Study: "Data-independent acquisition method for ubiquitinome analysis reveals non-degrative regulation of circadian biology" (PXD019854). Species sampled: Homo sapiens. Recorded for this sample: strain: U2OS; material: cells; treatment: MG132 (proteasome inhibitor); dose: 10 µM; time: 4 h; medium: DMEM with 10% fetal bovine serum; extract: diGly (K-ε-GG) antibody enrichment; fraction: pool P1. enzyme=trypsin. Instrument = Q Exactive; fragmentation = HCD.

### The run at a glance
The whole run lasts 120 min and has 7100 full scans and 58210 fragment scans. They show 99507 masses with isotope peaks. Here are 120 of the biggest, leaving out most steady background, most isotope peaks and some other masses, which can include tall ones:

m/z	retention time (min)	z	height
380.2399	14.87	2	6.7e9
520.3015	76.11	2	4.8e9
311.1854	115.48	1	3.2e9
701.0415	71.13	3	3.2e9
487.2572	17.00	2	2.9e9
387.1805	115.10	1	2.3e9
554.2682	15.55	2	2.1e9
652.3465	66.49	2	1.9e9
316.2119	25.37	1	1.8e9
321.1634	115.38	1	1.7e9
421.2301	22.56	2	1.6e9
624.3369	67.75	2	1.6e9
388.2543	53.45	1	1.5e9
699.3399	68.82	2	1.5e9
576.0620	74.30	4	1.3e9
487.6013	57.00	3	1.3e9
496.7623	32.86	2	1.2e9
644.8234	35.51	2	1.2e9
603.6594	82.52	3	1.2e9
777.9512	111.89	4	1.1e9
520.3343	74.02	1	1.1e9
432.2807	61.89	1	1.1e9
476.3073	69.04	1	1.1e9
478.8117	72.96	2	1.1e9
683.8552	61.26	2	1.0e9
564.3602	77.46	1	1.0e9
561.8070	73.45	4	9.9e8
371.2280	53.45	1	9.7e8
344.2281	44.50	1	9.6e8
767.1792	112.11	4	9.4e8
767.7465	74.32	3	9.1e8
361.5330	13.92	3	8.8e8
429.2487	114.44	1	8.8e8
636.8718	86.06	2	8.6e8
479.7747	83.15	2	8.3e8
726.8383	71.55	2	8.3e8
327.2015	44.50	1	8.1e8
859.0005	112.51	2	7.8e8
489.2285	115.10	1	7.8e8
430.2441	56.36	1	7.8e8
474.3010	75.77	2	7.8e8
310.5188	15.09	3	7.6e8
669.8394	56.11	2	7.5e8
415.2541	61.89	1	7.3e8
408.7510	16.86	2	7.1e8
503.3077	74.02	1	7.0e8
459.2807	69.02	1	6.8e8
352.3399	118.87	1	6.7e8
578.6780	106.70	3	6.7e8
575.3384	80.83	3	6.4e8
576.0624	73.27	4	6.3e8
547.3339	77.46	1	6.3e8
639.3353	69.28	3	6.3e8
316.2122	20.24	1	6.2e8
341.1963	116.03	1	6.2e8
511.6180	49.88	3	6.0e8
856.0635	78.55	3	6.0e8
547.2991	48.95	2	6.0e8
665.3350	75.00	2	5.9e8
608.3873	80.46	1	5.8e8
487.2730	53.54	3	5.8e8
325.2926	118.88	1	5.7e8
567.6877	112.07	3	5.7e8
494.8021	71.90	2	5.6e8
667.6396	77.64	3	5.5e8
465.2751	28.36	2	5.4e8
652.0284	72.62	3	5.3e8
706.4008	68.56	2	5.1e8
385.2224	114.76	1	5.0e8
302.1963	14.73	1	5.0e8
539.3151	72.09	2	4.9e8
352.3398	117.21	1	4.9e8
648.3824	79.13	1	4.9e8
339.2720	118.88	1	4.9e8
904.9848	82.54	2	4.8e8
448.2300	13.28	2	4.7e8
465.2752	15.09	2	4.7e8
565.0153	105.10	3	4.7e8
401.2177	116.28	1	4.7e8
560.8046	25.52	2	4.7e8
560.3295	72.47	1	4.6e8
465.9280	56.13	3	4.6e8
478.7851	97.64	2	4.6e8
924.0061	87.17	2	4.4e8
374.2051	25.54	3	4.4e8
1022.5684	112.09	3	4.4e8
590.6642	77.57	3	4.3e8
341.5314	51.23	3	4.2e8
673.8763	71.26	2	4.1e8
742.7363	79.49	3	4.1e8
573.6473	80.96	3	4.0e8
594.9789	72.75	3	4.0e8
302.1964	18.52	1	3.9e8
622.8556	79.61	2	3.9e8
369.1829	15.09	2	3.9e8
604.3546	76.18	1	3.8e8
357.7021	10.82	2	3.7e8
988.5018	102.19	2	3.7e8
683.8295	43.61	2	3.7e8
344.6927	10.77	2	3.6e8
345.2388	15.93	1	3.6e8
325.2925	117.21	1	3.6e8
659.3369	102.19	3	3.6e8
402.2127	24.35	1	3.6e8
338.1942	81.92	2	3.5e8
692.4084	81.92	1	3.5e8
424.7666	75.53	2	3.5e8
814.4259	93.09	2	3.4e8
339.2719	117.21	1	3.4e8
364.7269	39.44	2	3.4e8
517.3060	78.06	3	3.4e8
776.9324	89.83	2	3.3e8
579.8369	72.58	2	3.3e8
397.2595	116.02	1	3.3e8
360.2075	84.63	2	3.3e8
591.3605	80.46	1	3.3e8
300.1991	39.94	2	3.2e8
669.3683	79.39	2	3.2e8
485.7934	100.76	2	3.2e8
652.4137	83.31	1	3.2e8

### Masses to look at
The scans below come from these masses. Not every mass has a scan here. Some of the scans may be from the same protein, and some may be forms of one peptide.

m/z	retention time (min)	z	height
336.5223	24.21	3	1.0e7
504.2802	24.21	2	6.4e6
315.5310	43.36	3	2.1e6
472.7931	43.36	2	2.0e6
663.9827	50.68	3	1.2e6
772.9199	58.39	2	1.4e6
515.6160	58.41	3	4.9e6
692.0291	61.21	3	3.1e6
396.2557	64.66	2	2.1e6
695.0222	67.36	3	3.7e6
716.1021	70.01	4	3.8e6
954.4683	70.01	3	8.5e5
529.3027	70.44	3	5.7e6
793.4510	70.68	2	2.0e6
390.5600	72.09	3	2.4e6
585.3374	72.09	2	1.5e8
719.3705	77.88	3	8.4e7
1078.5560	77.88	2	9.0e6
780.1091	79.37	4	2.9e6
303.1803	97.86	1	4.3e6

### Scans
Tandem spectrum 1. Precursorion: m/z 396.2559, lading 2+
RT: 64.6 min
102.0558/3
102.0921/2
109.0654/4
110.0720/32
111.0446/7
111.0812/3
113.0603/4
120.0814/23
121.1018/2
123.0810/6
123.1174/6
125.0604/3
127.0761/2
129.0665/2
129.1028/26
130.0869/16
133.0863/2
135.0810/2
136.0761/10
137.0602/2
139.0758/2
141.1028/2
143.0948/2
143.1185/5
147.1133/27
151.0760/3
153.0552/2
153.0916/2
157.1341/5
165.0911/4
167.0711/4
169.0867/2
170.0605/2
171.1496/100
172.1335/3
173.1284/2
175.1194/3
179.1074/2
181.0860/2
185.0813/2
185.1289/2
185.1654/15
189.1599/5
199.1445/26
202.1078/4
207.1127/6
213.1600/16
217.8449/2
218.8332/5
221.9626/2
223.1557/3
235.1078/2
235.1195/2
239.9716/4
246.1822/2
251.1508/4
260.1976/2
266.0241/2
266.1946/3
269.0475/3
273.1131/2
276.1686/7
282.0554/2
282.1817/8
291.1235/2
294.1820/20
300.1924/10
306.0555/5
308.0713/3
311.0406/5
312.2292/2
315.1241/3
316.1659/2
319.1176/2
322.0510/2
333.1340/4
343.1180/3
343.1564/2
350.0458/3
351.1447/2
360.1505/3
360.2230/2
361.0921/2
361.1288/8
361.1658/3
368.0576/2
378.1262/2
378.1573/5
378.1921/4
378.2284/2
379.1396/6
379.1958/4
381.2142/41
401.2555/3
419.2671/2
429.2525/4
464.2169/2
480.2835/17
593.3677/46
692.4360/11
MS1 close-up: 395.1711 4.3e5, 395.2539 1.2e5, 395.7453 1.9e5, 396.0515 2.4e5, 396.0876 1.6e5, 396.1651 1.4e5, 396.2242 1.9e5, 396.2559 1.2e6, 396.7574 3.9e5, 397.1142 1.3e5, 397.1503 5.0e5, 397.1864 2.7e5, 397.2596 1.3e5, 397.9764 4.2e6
Proposed sequence: VVLVSFK
How sure: 99%
Source protein: Ceramide-1-phosphate transfer protein (CPTP, Q5TA50)
Fragment annotation: F immonium = 120.0814, y1-H2O = 129.1028, y1-NH3 = 130.0869, y1 = 147.1133, a2 = 171.1496, internal-VL-CO = 185.1654, b2 = 199.1445, internal-SF-CO = 207.1127, internal-VL = 213.1600, internal-SF = 235.1078, internal-LVS-H2O = 282.1817, y2 = 294.1820, internal-LVS = 300.1924, b3 = 312.2292, y3 = 381.2142, y4 = 480.2835, y5 = 593.3677, y6 = 692.4360

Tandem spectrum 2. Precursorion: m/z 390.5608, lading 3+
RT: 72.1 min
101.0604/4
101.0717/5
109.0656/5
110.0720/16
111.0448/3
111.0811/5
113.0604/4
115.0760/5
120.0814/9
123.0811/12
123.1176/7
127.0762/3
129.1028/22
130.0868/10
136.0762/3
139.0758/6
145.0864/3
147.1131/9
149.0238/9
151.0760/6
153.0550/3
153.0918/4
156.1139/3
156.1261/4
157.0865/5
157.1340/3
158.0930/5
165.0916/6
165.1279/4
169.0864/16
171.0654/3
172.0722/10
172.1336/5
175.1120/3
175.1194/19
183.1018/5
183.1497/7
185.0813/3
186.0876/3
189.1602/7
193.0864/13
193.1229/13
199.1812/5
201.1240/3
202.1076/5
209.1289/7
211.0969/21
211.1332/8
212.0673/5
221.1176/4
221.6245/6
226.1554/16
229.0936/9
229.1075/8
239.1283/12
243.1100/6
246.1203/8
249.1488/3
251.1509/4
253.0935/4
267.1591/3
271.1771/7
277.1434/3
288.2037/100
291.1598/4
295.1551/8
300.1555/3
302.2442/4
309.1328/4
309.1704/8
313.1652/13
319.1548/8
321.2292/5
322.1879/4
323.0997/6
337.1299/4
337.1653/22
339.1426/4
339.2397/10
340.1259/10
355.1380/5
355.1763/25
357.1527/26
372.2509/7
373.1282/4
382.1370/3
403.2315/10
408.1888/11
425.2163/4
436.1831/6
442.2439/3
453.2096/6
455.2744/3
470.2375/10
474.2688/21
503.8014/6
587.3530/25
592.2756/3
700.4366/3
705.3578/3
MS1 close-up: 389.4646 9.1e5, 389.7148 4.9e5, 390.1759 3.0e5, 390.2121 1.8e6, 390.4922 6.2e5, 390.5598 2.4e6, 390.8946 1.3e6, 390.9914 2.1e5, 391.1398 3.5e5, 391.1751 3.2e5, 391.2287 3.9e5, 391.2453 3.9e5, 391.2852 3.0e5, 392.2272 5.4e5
Proposed sequence: NGGQILIADLR
How sure: 99%
Source protein: Protein SEC13 homolog (SEC13, P55735)
Fragment annotation: Q immonium = 101.0717, y1-NH3 = 158.0930, b2 = 172.0722, y1 = 175.1194, b3-NH3 = 212.0673, b3 = 229.0936, internal-GGQ = 243.1100, y2-NH3 = 271.1771, y2 = 288.2037, internal-IAD = 300.1555, b4-H2O = 339.1426, b4-NH3 = 340.1259, b4 = 357.1527, y3 = 403.2315, a5 = 442.2439, b5-NH3 = 453.2096, b5 = 470.2375, y4 = 474.2688, y5 = 587.3530, y6 = 700.4366

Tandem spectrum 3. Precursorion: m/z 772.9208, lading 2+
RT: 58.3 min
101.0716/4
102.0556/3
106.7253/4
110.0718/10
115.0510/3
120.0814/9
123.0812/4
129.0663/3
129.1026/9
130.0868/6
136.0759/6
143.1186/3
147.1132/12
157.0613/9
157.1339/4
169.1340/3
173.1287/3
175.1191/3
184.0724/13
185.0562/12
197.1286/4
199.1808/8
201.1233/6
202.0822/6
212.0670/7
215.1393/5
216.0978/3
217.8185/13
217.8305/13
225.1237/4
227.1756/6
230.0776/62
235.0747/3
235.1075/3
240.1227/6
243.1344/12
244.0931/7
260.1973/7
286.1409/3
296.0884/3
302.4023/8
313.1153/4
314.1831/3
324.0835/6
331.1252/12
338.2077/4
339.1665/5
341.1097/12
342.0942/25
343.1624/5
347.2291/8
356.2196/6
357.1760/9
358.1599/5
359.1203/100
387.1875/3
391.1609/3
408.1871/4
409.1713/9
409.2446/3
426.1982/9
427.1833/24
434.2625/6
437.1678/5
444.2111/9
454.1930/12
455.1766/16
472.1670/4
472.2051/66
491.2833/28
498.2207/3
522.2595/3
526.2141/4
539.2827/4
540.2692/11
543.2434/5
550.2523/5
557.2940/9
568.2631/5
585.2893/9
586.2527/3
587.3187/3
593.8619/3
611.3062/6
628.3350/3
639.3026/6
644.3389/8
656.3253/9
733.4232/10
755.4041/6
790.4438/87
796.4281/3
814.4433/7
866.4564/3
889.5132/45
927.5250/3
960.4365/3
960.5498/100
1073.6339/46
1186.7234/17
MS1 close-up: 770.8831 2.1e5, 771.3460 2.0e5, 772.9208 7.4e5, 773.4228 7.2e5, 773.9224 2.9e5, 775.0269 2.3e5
Proposed sequence: NN[Deamidated]ELIAVGK[GG]GSSLK
How sure: 85%
Source protein: CCN family member 1 (CCN1, O00622)
Fragment annotation: E immonium = 102.0556, y1-H2O = 129.1026, y1-NH3 = 130.0868, y1 = 147.1132, internal-SL-CO = 173.1287, internal-LI-CO = 199.1808, internal-SL = 201.1233, a2 = 202.0822, b2-H2O = 212.0670, internal-EL-CO = 215.1393, internal-EL-H2O = 225.1237, internal-LI = 227.1756, b2 = 230.0776, internal-EL = 243.1344, y2 = 260.1973, a3 = 331.1252, internal-ELI-H2O = 338.2077, b3-H2O = 341.1097, b3-NH3 = 342.0942, y3 = 347.2291, internal-ELI = 356.2196, internal-N[Deamidated]EL = 358.1599, b3 = 359.1203, y4 = 434.2625, a4 = 444.2111, b4-H2O = 454.1930, b4-NH3 = 455.1766, b4 = 472.2051, y5 = 491.2833, a5 = 557.2940, b5-NH3 = 568.2631, b5 = 585.2893, y11++ = 593.8619, a6 = 628.3350, b6-NH3 = 639.3026, b6 = 656.3253, y6 = 733.4232, y7 = 790.4438, y8 = 889.5132, y9 = 960.5498, y10 = 1073.6339, y11 = 1186.7234

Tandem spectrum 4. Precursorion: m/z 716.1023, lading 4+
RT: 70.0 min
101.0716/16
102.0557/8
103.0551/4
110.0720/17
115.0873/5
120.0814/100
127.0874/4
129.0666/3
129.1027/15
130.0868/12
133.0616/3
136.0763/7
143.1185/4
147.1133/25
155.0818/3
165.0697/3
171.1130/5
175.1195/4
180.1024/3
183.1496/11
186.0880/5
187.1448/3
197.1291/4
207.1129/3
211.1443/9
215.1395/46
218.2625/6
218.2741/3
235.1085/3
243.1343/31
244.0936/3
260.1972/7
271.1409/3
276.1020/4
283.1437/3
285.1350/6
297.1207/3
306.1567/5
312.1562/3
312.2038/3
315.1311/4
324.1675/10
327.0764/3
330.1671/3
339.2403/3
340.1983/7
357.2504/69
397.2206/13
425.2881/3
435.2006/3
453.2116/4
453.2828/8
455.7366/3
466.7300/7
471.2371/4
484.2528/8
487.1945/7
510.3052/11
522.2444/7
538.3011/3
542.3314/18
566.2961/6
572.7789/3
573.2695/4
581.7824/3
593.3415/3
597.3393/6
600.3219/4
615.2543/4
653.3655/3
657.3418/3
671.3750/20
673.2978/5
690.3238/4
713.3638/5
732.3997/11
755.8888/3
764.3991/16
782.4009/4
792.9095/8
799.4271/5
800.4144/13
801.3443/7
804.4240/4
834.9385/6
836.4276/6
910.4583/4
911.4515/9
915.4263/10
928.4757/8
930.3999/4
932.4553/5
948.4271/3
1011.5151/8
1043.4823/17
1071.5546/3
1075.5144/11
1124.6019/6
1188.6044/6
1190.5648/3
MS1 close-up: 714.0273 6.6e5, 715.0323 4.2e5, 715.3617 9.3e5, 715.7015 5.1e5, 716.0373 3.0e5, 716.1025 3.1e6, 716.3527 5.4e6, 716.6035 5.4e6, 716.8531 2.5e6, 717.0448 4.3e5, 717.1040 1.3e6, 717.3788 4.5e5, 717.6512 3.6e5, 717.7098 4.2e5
Proposed sequence: IESVHFSDQFSGPK[GG]IM[Oxidation]QEEGQPLK
How sure: 99%
Source protein: PAT complex subunit CCDC47 (CCDC47, Q96A33)
Fragment annotation: Q immonium = 101.0716, E immonium = 102.0557, H immonium = 110.0720, F immonium = 120.0814, internal-GP-CO = 127.0874, y1-H2O = 129.1027, y1-NH3 = 130.0868, y1 = 147.1133, internal-GP = 155.0818, internal-PL-CO = 183.1496, internal-GQ = 186.0880, internal-FS-CO = 207.1129, internal-PL = 211.1443, a2 = 215.1395, internal-FS = 235.1085, b2 = 243.1343, internal-DQ = 244.0936, y2 = 260.1972, internal-M[Oxidation]Q = 276.1020, internal-GQP = 283.1437, internal-HF = 285.1350, internal-EGQ-H2O = 297.1207, internal-SVH-H2O = 306.1567, b3-H2O = 312.1562, internal-PK[GG]-CO = 312.2038, internal-EGQ = 315.1311, internal-SVH = 324.1675, b3 = 330.1671, y3-H2O = 339.2403, internal-PK[GG] = 340.1983, y3 = 357.2504, internal-GPK[GG] = 397.2206, internal-ESVH = 453.2116, internal-PK[GG]I = 453.2828, y8-H2O++ = 455.7366, internal-SVHF = 471.2371, internal-SGPK[GG] = 484.2528, internal-HFSD = 487.1945, internal-GPK[GG]I = 510.3052, b9++ = 522.2444, a5 = 538.3011, y5 = 542.3314, b5 = 566.2961, internal-PK[GG]IM[Oxidation] = 600.3219, y6-H2O = 653.3655, y6 = 671.3750, b6 = 713.3638, y12-CH4SO++ = 732.3997, y12-NH3++ = 755.8888, y12++ = 764.3991, y7-H2O = 782.4009, y13++ = 792.9095, y7 = 800.4144, y14-CH4SO++ = 804.4240, y14++ = 836.4276, y8-H2O = 910.4583, y8-NH3 = 911.4515, b8 = 915.4263, y8 = 928.4757, y9-CH4SO = 1011.5151, b9 = 1043.4823, y9 = 1075.5144, y10-CH4SO = 1124.6019, y10 = 1188.6044

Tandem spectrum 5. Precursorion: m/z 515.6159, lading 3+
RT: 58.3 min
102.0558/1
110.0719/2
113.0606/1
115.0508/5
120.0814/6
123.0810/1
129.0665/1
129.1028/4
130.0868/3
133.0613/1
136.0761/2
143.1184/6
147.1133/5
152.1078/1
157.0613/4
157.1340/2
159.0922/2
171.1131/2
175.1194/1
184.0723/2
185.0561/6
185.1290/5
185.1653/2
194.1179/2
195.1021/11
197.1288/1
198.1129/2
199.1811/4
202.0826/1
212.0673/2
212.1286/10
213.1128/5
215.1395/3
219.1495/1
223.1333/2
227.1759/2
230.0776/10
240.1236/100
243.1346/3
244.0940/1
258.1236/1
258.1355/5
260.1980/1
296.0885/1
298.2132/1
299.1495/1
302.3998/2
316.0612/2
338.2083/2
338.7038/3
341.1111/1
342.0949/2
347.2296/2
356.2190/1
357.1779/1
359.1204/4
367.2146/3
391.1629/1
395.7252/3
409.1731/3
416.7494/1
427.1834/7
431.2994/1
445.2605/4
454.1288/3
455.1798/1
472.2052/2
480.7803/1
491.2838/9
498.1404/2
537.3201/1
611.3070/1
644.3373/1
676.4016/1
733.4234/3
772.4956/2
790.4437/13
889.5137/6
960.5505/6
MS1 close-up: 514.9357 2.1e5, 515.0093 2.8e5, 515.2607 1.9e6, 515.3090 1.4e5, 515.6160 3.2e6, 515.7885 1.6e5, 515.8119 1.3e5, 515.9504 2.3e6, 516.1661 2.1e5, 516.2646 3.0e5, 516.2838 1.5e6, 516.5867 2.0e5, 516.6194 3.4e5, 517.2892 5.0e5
Same neutral mass as scan 3, at another charge and at about the same time. Shared peaks include that scan's y1, y2, y3, y5, y6, y7, y8 and y9.
Proposed sequence: NN[Deamidated]ELIAVGK[GG]GSSLK
How sure: 70%
Next best: N[Deamidated]NELIAVGK[GG]GSSLK (15%)
Source protein: CCN family member 1 (CCN1, O00622)
Fragment annotation, taking the likeliest candidate: E immonium = 102.0558, y1-H2O = 129.1028, y1-NH3 = 130.0868, y1 = 147.1133, a2 = 202.0826, b2-H2O = 212.0673, b2 = 230.0776, y2 = 260.1980, internal-LIA = 298.2132, internal-ELI-H2O = 338.2083, b3-H2O = 341.1111, b3-NH3 = 342.0949, y3 = 347.2296, internal-ELI = 356.2190, b3 = 359.1204, y6++ = 367.2146, y7++ = 395.7252, y8++ = 445.2605, b4-NH3 = 455.1798, b4 = 472.2052, y9++ = 480.7803, y5 = 491.2838, y10++ = 537.3201, y6 = 733.4234, y7 = 790.4437, y8 = 889.5137, y9 = 960.5505

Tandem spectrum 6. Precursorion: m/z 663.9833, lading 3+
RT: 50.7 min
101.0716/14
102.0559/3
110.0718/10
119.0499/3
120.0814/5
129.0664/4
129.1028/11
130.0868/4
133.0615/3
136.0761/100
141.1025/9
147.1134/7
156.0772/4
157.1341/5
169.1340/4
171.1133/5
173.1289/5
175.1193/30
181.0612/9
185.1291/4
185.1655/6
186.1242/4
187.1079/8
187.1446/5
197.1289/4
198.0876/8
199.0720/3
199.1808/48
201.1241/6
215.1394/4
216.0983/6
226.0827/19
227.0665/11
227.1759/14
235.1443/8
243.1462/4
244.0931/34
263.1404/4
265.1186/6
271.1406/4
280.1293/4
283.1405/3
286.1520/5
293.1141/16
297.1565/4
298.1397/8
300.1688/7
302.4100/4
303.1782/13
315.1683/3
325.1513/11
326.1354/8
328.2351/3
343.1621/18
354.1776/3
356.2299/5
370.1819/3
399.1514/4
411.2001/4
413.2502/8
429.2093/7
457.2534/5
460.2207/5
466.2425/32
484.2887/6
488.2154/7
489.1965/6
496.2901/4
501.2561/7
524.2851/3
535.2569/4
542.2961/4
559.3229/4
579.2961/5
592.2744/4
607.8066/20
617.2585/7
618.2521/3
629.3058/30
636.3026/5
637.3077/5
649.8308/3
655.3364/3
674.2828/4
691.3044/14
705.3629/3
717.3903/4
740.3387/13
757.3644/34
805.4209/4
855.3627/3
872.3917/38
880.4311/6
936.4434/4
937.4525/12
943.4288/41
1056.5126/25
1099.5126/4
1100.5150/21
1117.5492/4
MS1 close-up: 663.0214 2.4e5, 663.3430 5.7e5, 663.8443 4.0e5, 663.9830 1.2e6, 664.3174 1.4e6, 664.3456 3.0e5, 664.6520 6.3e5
Proposed sequence: QDVYEGK[GG]LADQYYQR
How sure: 99%
Source protein: Centrosomal protein POC5 (POC5, Q8NA72)
Fragment annotation: a1 = 101.0716, E immonium = 102.0559, Y immonium = 136.0761, internal-LA-CO = 157.1341, y1 = 175.1193, internal-LA = 185.1291, a2 = 216.0983, b2-H2O = 226.0827, b2-NH3 = 227.0665, internal-VY-CO = 235.1443, b2 = 244.0931, internal-VY = 263.1404, internal-YE-CO = 265.1186, y2-NH3 = 286.1520, internal-YE = 293.1141, internal-GK[GG] = 300.1688, y2 = 303.1782, a3 = 315.1683, b3-H2O = 325.1513, b3-NH3 = 326.1354, internal-K[GG]L-CO = 328.2351, b3 = 343.1621, internal-K[GG]L = 356.2299, internal-EGK[GG]-H2O = 411.2001, internal-GK[GG]L = 413.2502, internal-EGK[GG] = 429.2093, y3 = 466.2425, internal-GK[GG]LA = 484.2887, b4-H2O = 488.2154, b4-NH3 = 489.1965, internal-EGK[GG]L = 542.2961, internal-YEGK[GG] = 592.2744, b5-H2O = 617.2585, y4 = 629.3058, y9++ = 649.8308, b6-H2O = 674.2828, y5-NH3 = 740.3387, y5 = 757.3644, y6-NH3 = 855.3627, y6 = 872.3917, y7 = 943.4288, y8 = 1056.5126

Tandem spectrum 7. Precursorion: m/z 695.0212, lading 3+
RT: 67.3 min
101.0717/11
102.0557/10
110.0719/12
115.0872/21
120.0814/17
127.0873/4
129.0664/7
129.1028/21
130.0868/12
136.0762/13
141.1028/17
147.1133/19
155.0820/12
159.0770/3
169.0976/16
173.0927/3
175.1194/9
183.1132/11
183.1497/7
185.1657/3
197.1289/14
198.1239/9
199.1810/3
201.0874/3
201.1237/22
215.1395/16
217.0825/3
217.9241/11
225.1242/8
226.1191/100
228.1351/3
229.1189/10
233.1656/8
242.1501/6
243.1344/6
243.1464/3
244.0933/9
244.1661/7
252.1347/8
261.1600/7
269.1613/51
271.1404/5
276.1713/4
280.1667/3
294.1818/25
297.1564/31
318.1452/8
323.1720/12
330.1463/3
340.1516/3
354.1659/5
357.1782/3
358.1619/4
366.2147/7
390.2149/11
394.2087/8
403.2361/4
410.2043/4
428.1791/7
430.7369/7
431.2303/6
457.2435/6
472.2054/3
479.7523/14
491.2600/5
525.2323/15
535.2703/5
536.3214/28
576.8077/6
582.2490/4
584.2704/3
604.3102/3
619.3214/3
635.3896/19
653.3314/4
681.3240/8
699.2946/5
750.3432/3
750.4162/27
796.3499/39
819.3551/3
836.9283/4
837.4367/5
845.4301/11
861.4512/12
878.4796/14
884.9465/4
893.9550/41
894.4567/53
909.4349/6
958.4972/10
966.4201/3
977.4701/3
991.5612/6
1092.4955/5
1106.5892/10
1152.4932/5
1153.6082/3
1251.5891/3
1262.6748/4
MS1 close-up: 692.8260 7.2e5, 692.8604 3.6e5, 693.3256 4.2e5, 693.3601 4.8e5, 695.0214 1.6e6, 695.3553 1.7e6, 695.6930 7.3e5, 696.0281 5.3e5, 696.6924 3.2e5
Proposed sequence: AGPAPPGASDGVDIQDVK[GG]FK
How sure: 99%
Source protein: Probable ATP-dependent RNA helicase DHX34 (DHX34, Q14147)
Fragment annotation: a2 = 101.0717, F immonium = 120.0814, internal-GP-CO = 127.0873, b2 = 129.0664, y1-H2O = 129.1028, y1-NH3 = 130.0868, internal-PA-CO = 141.1028, y1 = 147.1133, internal-GP = 155.0820, internal-AS = 159.0770, internal-PA = 169.0976, a3 = 198.1239, internal-DI-CO = 201.1237, b3 = 226.1191, internal-DI = 229.1189, internal-IQ = 242.1501, internal-QD = 244.0933, internal-PPG = 252.1347, a4 = 269.1613, y2-H2O = 276.1713, y2 = 294.1818, b4 = 297.1564, internal-GPAP = 323.1720, internal-DIQ = 357.1782, a5 = 366.2147, internal-K[GG]F = 390.2149, b5 = 394.2087, internal-PPGAS = 410.2043, internal-PGASD = 428.1791, y6-H2O++ = 430.7369, y6-NH3++ = 431.2303, internal-DVK[GG] = 457.2435, internal-DIQD = 472.2054, b6 = 491.2600, internal-PPGASD = 525.2323, y3 = 536.3214, internal-DVK[GG]F = 604.3102, b8 = 619.3214, y4 = 635.3896, y5 = 750.4162, y15++ = 845.4301, y6-NH3 = 861.4512, y6 = 878.4796, y16-H2O++ = 884.9465, y16++ = 893.9550, y16++ isotope = 894.4567, b12 = 977.4701, y7 = 991.5612, b13 = 1092.4955, y8 = 1106.5892, y10 = 1262.6748

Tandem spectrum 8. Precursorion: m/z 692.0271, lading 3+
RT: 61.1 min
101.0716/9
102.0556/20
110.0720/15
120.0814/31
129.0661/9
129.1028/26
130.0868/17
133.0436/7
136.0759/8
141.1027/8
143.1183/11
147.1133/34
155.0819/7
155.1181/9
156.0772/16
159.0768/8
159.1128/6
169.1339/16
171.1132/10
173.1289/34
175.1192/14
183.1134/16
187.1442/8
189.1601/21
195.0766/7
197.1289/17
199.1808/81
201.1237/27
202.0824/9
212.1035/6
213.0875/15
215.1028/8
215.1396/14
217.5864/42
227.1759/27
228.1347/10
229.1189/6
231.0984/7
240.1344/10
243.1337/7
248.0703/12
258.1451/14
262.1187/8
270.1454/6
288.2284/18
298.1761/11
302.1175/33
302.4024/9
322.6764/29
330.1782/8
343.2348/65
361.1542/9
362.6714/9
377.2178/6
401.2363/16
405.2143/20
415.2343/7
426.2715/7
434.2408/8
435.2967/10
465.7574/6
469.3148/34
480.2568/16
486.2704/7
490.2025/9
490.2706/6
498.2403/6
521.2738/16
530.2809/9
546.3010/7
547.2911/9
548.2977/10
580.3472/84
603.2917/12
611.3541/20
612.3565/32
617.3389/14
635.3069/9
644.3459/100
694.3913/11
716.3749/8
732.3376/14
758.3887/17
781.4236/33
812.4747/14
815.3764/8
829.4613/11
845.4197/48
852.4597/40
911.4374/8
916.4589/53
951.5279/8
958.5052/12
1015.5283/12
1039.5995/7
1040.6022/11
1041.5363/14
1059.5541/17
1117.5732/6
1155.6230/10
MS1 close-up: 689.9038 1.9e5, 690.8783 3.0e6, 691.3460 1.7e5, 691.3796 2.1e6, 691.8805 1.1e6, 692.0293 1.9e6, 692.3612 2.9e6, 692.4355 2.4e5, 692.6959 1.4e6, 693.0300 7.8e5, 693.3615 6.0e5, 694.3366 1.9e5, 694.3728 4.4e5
Proposed sequence: LLK[GG]SC[Carbamidomethyl]LETVASNPGM[Oxidation]PVK
How sure: 99%
Source protein: Serine/threonine-protein kinase greatwall (MASTL, Q96GX5)
Fragment annotation: E immonium = 102.0556, y1-H2O = 129.1028, y1-NH3 = 130.0868, C(cam) immonium = 133.0436, y1 = 147.1133, a2 = 199.1808, b2 = 227.1759, internal-VAS-H2O = 240.1344, internal-VAS = 258.1451, internal-PGM[Oxidation] = 302.1175, y6++ = 322.6764, y3 = 343.2348, internal-SC[Carbamidomethyl]L = 361.1542, b6++ = 415.2343, y4-CH4SO = 426.2715, b3 = 469.3148, y4 = 490.2706, internal-PGM[Oxidation]PV = 498.2403, b8-H2O++ = 521.2738, b8++ = 530.2809, y5 = 547.2911, y6-CH4SO = 580.3472, internal-LK[GG]SC[Carbamidomethyl] = 603.2917, y6 = 644.3459, y7-CH4SO = 694.3913, b5 = 716.3749, y7 = 758.3887, y8-CH4SO = 781.4236, b6 = 829.4613, y8 = 845.4197, y9-CH4SO = 852.4597, y9 = 916.4589, y10-CH4SO = 951.5279, b7 = 958.5052, y10 = 1015.5283, b8-H2O = 1041.5363, b8 = 1059.5541

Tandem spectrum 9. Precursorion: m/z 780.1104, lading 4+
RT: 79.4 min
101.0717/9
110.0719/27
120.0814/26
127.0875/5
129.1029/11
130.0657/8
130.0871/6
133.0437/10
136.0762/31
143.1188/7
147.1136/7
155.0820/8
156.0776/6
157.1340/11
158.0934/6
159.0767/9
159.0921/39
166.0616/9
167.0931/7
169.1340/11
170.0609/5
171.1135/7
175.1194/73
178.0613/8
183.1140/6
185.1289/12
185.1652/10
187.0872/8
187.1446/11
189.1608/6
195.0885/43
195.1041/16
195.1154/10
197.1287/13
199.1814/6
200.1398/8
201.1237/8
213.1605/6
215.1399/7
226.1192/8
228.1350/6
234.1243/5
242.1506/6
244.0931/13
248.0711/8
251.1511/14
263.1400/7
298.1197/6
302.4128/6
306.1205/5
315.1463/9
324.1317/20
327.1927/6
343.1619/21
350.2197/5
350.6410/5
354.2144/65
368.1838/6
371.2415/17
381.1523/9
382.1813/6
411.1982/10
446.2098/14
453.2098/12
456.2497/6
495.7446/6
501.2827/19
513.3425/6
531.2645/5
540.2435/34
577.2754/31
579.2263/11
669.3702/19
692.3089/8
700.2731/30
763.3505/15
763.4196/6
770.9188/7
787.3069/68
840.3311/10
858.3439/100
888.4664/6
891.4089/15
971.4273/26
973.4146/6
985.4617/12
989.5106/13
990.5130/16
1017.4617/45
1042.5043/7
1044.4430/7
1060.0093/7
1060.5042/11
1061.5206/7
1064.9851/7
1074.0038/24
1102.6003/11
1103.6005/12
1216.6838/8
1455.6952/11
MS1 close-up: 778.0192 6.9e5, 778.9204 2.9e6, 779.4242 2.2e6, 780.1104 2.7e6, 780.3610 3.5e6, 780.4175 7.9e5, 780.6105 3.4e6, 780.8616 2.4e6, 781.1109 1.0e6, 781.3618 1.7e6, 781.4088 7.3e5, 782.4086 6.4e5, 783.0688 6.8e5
Proposed sequence: GHEGPVWQVAWAHPM[Oxidation]YGNILASC[Carbamidomethyl]SYDR
How sure: 99%
Source protein: Protein SEC13 homolog (SEC13, P55735)
Fragment annotation: Q immonium = 101.0717, H immonium = 110.0719, internal-GP-CO = 127.0875, C(cam) immonium = 133.0437, Y immonium = 136.0762, internal-VA-CO = 143.1188, internal-GP = 155.0820, internal-LA-CO = 157.1340, y1-NH3 = 158.0934, internal-AS = 159.0767, W immonium = 159.0921, a2 = 167.0931, internal-PV-CO = 169.1340, internal-VA = 171.1135, y1 = 175.1194, internal-LA = 185.1289, b2 = 195.0885, internal-PV = 197.1287, internal-QV-CO = 200.1398, internal-QV = 228.1350, internal-SC[Carbamidomethyl] = 248.0711, b3-H2O = 306.1205, internal-WQ = 315.1463, b3 = 324.1317, y5++ = 350.6410, b4 = 381.1523, b7++ = 382.1813, b8++ = 446.2098, y3 = 453.2098, b9++ = 495.7446, b10++ = 531.2645, y4 = 540.2435, b6 = 577.2754, internal-PM[Oxidation]YGN = 579.2263, internal-PM[Oxidation]YGNI = 692.3089, y5 = 700.2731, b7 = 763.3505, y6 = 787.3069, y7-H2O = 840.3311, y7 = 858.3439, b8 = 891.4089, y8 = 971.4273, b18++ = 1017.4617, b10 = 1061.5206, b19++ = 1074.0038, b13 = 1455.6952

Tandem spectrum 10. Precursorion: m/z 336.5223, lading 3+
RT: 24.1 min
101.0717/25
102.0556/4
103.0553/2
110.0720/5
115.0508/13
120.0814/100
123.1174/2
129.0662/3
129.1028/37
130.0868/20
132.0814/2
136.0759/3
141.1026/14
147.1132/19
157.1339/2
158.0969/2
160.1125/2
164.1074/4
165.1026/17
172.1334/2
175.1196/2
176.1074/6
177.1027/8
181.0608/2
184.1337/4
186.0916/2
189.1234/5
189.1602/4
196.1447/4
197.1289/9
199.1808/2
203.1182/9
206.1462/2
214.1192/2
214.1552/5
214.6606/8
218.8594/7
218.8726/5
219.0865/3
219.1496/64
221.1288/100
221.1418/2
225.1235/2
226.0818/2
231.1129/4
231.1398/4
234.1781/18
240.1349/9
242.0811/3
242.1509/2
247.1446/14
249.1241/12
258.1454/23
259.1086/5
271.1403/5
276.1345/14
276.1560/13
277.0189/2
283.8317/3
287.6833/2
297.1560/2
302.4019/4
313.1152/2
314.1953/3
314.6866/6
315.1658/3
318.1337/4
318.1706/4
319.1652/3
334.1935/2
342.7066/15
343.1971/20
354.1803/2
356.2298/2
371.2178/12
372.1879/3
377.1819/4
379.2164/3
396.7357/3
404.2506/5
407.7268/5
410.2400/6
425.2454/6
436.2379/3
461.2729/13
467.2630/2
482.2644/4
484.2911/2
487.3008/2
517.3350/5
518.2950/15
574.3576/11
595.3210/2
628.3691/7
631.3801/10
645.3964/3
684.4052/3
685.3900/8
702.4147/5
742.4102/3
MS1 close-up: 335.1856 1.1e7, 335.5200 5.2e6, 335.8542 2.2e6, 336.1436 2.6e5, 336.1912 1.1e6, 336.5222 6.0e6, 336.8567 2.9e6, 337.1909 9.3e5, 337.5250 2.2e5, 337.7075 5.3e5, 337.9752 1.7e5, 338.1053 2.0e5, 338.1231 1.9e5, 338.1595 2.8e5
Proposed sequence: TFGQLSNLK
How sure: 95%
Source protein: PR domain zinc finger protein 1 (PRDM1, O75626)
Fragment annotation: Q immonium = 101.0717, F immonium = 120.0814, y1-H2O = 129.1028, y1-NH3 = 130.0868, y1 = 147.1132, a2 = 221.1288, b2-H2O = 231.1129, y4++ = 231.1398, b2 = 249.1241, y5++ = 287.6833, internal-LSN-H2O = 297.1560, internal-LSN = 315.1658, y6-H2O++ = 342.7066, y6-NH3++ = 343.1971, y3-H2O = 356.2298, y7-H2O++ = 371.2178, y4 = 461.2729, y5 = 574.3576, y6-H2O = 684.4052, y6-NH3 = 685.3900, y6 = 702.4147, y7-NH3 = 742.4102

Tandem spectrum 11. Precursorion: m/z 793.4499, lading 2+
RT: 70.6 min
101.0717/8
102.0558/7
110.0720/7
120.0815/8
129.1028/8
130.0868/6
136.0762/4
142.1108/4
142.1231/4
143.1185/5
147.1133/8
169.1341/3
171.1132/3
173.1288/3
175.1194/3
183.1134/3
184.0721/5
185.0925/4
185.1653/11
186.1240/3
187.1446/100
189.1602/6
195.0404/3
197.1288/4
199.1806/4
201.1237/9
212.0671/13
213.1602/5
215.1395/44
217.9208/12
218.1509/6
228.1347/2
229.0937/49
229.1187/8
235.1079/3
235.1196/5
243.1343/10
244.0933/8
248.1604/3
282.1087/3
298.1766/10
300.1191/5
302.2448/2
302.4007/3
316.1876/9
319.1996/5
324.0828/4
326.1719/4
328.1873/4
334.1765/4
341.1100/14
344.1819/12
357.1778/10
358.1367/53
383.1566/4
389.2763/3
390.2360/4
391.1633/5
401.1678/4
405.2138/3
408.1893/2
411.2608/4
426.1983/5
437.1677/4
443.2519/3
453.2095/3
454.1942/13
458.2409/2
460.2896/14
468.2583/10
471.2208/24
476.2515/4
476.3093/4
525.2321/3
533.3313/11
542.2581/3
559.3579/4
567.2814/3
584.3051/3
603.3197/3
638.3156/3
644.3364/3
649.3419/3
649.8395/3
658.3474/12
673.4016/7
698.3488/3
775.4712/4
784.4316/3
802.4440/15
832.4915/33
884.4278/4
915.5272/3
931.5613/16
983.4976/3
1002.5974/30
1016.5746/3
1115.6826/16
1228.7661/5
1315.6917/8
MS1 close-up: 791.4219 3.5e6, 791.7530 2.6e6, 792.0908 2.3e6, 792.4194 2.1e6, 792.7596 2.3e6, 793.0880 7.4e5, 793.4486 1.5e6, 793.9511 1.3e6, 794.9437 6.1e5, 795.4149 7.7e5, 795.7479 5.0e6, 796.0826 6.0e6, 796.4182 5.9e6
Proposed sequence: NNELIAVGKGSSLKR
How sure: 90%
Source protein: CCN family member 1 (CCN1, O00622)
Fragment annotation: E immonium = 102.0558, y1 = 175.1194, b2-NH3 = 212.0671, internal-AVG = 228.1347, b2 = 229.0937, b3-NH3 = 341.1100, internal-NEL = 357.1778, b3 = 358.1367, b4-H2O = 453.2095, b4-NH3 = 454.1942, b4 = 471.2208, b5-NH3 = 567.2814, b5 = 584.3051, b6-NH3 = 638.3156, y7 = 775.4712, prec-H2O++ = 784.4316, y8 = 832.4915, y9 = 931.5613, y10 = 1002.5974, y11 = 1115.6826, y12 = 1228.7661

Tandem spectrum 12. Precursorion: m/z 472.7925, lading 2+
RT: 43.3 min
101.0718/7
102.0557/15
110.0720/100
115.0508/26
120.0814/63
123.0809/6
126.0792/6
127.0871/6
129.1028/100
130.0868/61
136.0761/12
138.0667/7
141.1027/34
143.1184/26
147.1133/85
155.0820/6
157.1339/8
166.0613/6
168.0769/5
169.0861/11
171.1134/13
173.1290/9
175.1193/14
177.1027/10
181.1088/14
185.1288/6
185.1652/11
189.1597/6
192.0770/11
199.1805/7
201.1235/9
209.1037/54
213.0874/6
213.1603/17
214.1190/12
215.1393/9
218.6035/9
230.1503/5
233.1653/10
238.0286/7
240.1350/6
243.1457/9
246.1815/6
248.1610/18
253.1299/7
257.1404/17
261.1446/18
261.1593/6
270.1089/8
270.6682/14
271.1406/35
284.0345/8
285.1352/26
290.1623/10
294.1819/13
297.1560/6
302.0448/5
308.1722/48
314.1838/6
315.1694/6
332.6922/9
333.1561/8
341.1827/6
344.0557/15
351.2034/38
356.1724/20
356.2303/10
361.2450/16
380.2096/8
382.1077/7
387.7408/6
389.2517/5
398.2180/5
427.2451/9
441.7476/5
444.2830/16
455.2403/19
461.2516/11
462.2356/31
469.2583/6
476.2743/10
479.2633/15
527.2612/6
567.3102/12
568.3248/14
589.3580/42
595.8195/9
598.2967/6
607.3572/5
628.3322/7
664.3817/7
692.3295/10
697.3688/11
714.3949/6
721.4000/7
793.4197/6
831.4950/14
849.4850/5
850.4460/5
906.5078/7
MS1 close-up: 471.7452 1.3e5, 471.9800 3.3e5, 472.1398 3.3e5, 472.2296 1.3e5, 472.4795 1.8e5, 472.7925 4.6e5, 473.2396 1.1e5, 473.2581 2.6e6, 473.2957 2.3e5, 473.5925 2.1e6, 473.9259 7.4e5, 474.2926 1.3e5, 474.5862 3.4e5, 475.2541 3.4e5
Proposed sequence: LK[GG]LDLTK
How sure: 95%
Source protein: Transmembrane protein 59-like (TMEM59L, Q9UK28)
Fragment annotation: y1-H2O = 129.1028, y1-NH3 = 130.0868, y1 = 147.1133, y2-H2O = 230.1503, y2 = 248.1610, b2 = 356.2303, y3 = 361.2450, y4 = 476.2743, b4-NH3 = 567.3102, y5 = 589.3580, y6 = 831.4950

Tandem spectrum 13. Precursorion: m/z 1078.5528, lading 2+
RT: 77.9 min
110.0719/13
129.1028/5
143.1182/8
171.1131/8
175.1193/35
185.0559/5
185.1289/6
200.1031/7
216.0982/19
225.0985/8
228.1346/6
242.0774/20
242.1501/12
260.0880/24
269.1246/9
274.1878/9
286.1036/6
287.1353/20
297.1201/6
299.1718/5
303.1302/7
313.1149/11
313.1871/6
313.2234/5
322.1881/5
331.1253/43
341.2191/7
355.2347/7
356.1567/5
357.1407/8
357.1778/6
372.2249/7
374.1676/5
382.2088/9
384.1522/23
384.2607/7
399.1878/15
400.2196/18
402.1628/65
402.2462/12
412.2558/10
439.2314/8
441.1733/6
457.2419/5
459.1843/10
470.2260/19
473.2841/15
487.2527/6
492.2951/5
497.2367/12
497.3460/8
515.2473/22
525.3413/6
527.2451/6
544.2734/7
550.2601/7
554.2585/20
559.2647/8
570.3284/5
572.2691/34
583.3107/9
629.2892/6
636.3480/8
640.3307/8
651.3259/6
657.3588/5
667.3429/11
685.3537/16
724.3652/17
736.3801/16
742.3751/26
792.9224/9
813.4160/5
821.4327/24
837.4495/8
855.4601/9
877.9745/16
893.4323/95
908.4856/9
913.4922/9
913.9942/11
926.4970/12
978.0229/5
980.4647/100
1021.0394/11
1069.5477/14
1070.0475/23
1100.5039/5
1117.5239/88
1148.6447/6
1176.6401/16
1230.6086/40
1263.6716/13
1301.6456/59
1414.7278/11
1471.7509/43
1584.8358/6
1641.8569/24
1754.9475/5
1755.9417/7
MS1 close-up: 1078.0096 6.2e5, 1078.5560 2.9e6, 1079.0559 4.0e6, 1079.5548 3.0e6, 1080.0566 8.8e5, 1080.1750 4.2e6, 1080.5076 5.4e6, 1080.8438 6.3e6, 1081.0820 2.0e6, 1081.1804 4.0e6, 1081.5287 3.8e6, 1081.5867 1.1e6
Proposed sequence: DSGAALGLGIALHSPC[Carbamidomethyl]YAQVR
How sure: 99%
Source protein: Glucose-6-phosphatase 3 (G6PC3, Q9BUM1)
Fragment annotation: H immonium = 110.0719, internal-LG-CO = 143.1182, internal-LG = 171.1131, y1 = 175.1193, b2-H2O = 185.0559, internal-AL = 185.1289, internal-AQ = 200.1031, internal-SGA = 216.0982, internal-HS = 225.0985, internal-QV = 228.1346, b3-H2O = 242.0774, internal-ALG = 242.1501, b3 = 260.0880, y2 = 274.1878, internal-SGAA = 287.1353, internal-AQV = 299.1718, a4 = 303.1302, b4-H2O = 313.1149, internal-GAAL = 313.1871, internal-ALH = 322.1881, b4 = 331.1253, internal-LGLG = 341.2191, internal-ALGL = 355.2347, a5 = 374.1676, b5-H2O = 384.1522, b5 = 402.1628, y3 = 402.2462, y4 = 473.2841, a6 = 487.2527, b6-H2O = 497.2367, b6 = 515.2473, a7 = 544.2734, b7-H2O = 554.2585, b7 = 572.2691, y5 = 636.3480, y11++ = 651.3259, a8 = 657.3588, b8-H2O = 667.3429, b8 = 685.3537, b9-H2O = 724.3652, y13++ = 736.3801, b9 = 742.3751, y14++ = 792.9224, y15++ = 821.4327, b10-H2O = 837.4495, b10 = 855.4601, y16++ = 877.9745, y7 = 893.4323, b11-H2O = 908.4856, y17++ = 913.4922, y17++ isotope = 913.9942, b11 = 926.4970, y8 = 980.4647, y20++ = 1021.0394, prec-H2O++ = 1069.5477, prec-NH3++ = 1070.0475, y9-NH3 = 1100.5039, y9 = 1117.5239, a13 = 1148.6447, b13 = 1176.6401, y10 = 1230.6086, b14 = 1263.6716, y11 = 1301.6456, y12 = 1414.7278, y13 = 1471.7509, y14 = 1584.8358, y15 = 1641.8569, y16 = 1754.9475, y16 isotope = 1755.9417

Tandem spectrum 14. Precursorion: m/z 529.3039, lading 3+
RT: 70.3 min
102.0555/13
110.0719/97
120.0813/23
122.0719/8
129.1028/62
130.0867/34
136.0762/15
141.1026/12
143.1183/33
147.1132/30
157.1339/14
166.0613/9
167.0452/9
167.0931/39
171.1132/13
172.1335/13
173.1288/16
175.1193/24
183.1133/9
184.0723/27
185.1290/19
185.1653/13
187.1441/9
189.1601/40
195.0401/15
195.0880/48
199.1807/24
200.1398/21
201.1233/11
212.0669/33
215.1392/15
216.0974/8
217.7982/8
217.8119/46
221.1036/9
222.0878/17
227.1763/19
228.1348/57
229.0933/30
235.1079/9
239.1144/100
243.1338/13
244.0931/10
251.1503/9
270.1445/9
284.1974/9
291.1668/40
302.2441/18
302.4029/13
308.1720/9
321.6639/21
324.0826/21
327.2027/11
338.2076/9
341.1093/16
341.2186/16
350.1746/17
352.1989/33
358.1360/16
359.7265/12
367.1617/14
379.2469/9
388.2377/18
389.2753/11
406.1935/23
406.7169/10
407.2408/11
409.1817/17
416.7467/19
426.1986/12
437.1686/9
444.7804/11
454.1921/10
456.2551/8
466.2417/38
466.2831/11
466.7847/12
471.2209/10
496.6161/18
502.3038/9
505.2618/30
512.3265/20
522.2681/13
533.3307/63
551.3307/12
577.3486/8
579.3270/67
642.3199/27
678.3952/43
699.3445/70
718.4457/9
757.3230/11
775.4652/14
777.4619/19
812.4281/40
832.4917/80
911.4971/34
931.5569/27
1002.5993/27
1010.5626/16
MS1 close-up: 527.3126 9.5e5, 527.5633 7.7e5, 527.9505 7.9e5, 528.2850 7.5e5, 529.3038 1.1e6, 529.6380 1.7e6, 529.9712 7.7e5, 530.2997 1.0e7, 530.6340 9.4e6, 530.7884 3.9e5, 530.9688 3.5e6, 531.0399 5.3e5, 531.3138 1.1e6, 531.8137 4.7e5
Same neutral mass as scan 11, in a different charge state and at about the same time. Shared peaks include scan 11's b2, b3, b4, y1, y7, y8, y9 and y10.
Proposed sequence: NNELIAVGKGSSLKR
How sure: 98%
Source protein: CCN family member 1 (CCN1, O00622)
Fragment annotation: E immonium = 102.0555, y1 = 175.1193, y3-NH3++ = 200.1398, b2-NH3 = 212.0669, b2 = 229.0933, b3-NH3 = 341.1093, b3 = 358.1360, y7++ = 388.2377, y8++ = 416.7467, b4-NH3 = 454.1921, y9++ = 466.2831, y9++ isotope = 466.7847, b4 = 471.2209, y7 = 775.4652, y8 = 832.4917, y9 = 931.5569, y10 = 1002.5993

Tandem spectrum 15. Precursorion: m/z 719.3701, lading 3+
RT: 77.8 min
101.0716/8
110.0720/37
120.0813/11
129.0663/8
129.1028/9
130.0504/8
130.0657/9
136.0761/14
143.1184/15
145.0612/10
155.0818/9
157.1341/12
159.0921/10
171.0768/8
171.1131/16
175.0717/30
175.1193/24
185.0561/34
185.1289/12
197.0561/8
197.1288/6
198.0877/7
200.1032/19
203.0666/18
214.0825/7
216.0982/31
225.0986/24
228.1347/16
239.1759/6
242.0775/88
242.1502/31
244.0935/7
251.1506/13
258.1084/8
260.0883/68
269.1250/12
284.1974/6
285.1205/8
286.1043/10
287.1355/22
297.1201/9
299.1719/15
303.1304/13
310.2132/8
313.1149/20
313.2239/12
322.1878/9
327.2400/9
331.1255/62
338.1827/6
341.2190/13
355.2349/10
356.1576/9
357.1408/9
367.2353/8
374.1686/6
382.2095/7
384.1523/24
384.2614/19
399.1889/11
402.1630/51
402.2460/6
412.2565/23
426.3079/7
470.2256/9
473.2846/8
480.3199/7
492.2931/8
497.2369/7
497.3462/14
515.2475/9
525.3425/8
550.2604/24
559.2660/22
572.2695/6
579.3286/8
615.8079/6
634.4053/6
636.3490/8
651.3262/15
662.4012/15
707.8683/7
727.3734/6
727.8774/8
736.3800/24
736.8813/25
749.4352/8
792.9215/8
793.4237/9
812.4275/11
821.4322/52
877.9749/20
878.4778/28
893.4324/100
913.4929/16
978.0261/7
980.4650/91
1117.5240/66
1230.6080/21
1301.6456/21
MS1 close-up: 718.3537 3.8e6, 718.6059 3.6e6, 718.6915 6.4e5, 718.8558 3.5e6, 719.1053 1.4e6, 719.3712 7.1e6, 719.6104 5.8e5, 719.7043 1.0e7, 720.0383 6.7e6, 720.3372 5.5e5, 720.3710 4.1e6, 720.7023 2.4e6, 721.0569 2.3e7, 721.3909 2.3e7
Same neutral mass as scan 13, in a different charge state and at about the same time. The peaks in common include that scan's y10, y11, y11++, y13++, y14++, y15++, y16++ and y17++.
Proposed sequence: DSGAALGLGIALHSPC[Carbamidomethyl]YAQVR
How sure: 99%
Source protein: Glucose-6-phosphatase 3 (G6PC3, Q9BUM1)
Fragment annotation: Q immonium = 101.0716, H immonium = 110.0720, internal-GA = 129.0663, Y immonium = 136.0761, internal-LG-CO = 143.1184, internal-SG = 145.0612, internal-AL-CO = 157.1341, internal-LG = 171.1131, a2 = 175.0717, y1 = 175.1193, b2-H2O = 185.0561, internal-AL = 185.1289, internal-SGA-H2O = 198.0877, internal-AQ = 200.1032, b2 = 203.0666, internal-SGA = 216.0982, internal-HS = 225.0986, internal-QV = 228.1347, b3-H2O = 242.0775, internal-ALG = 242.1502, internal-LH = 251.1506, b3 = 260.0883, internal-LGL = 284.1974, internal-SGAA = 287.1355, internal-AQV = 299.1719, a4 = 303.1304, b4-H2O = 313.1149, internal-ALH = 322.1878, b4 = 331.1255, internal-LHS = 338.1827, internal-LGLG = 341.2190, internal-ALGL = 355.2349, a5 = 374.1686, b5-H2O = 384.1523, b5 = 402.1630, y3 = 402.2460, y4 = 473.2846, b6-H2O = 497.2369, b6 = 515.2475, y9-H2O++ = 550.2604, y9++ = 559.2660, b7 = 572.2695, y10++ = 615.8079, y5 = 636.3490, y11++ = 651.3262, y12++ = 707.8683, y13-H2O++ = 727.3734, y13-H2O++ isotope = 727.8774, y13++ = 736.3800, y13++ isotope = 736.8813, y14++ = 792.9215, y14++ isotope = 793.4237, y15-H2O++ = 812.4275, y15++ = 821.4322, y16++ = 877.9749, y16++ isotope = 878.4778, y7 = 893.4324, y17++ = 913.4929, y8 = 980.4650, y9 = 1117.5240, y10 = 1230.6080, y11 = 1301.6456

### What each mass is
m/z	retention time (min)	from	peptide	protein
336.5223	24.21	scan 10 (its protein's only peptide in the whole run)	TFGQLSNLK	PRDM1 (rests on one peptide)
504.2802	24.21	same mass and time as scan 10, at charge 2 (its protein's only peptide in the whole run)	TFGQLSNLK	PRDM1 (rests on one peptide)
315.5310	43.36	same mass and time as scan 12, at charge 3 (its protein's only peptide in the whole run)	LK[GG]LDLTK	TMEM59L (rests on one peptide)
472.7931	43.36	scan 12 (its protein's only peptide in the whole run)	LK[GG]LDLTK	TMEM59L (rests on one peptide)
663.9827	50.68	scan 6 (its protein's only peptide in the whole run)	QDVYEGK[GG]LADQYYQR	POC5 (rests on one peptide)
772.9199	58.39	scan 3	NN[Deamidated]ELIAVGK[GG]GSSLK	CCN1
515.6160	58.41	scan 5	NN[Deamidated]ELIAVGK[GG]GSSLK (uncertain)	CCN1
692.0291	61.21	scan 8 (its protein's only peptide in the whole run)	LLK[GG]SC[Carbamidomethyl]LETVASNPGM[Oxidation]PVK	MASTL (rests on one peptide)
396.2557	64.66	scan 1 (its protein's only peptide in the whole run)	VVLVSFK	CPTP (rests on one peptide)
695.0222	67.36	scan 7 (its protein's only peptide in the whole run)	AGPAPPGASDGVDIQDVK[GG]FK	DHX34 (rests on one peptide)
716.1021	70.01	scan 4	IESVHFSDQFSGPK[GG]IM[Oxidation]QEEGQPLK	CCDC47
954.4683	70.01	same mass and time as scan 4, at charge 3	IESVHFSDQFSGPK[GG]IM[Oxidation]QEEGQPLK	CCDC47
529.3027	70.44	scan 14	NNELIAVGKGSSLKR	CCN1
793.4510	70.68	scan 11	NNELIAVGKGSSLKR	CCN1
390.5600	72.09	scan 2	NGGQILIADLR	SEC13
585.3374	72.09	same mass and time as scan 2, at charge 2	NGGQILIADLR	SEC13
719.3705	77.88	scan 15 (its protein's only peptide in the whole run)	DSGAALGLGIALHSPC[Carbamidomethyl]YAQVR	G6PC3 (rests on one peptide)
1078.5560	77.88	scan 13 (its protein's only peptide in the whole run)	DSGAALGLGIALHSPC[Carbamidomethyl]YAQVR	G6PC3 (rests on one peptide)
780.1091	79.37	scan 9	GHEGPVWQVAWAHPM[Oxidation]YGNILASC[Carbamidomethyl]SYDR	SEC13
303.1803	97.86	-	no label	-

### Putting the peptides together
- Scans 2 and 9: 2 peptides of Protein SEC13 homolog (SEC13, P55735). These scans cover residues 44-81 of its 322 residues.
- Scans 3, 5, 11 and 14: 2 peptides of CCN family member 1 (CCN1, O00622). These scans cover residues 195-209 of its 381 residues.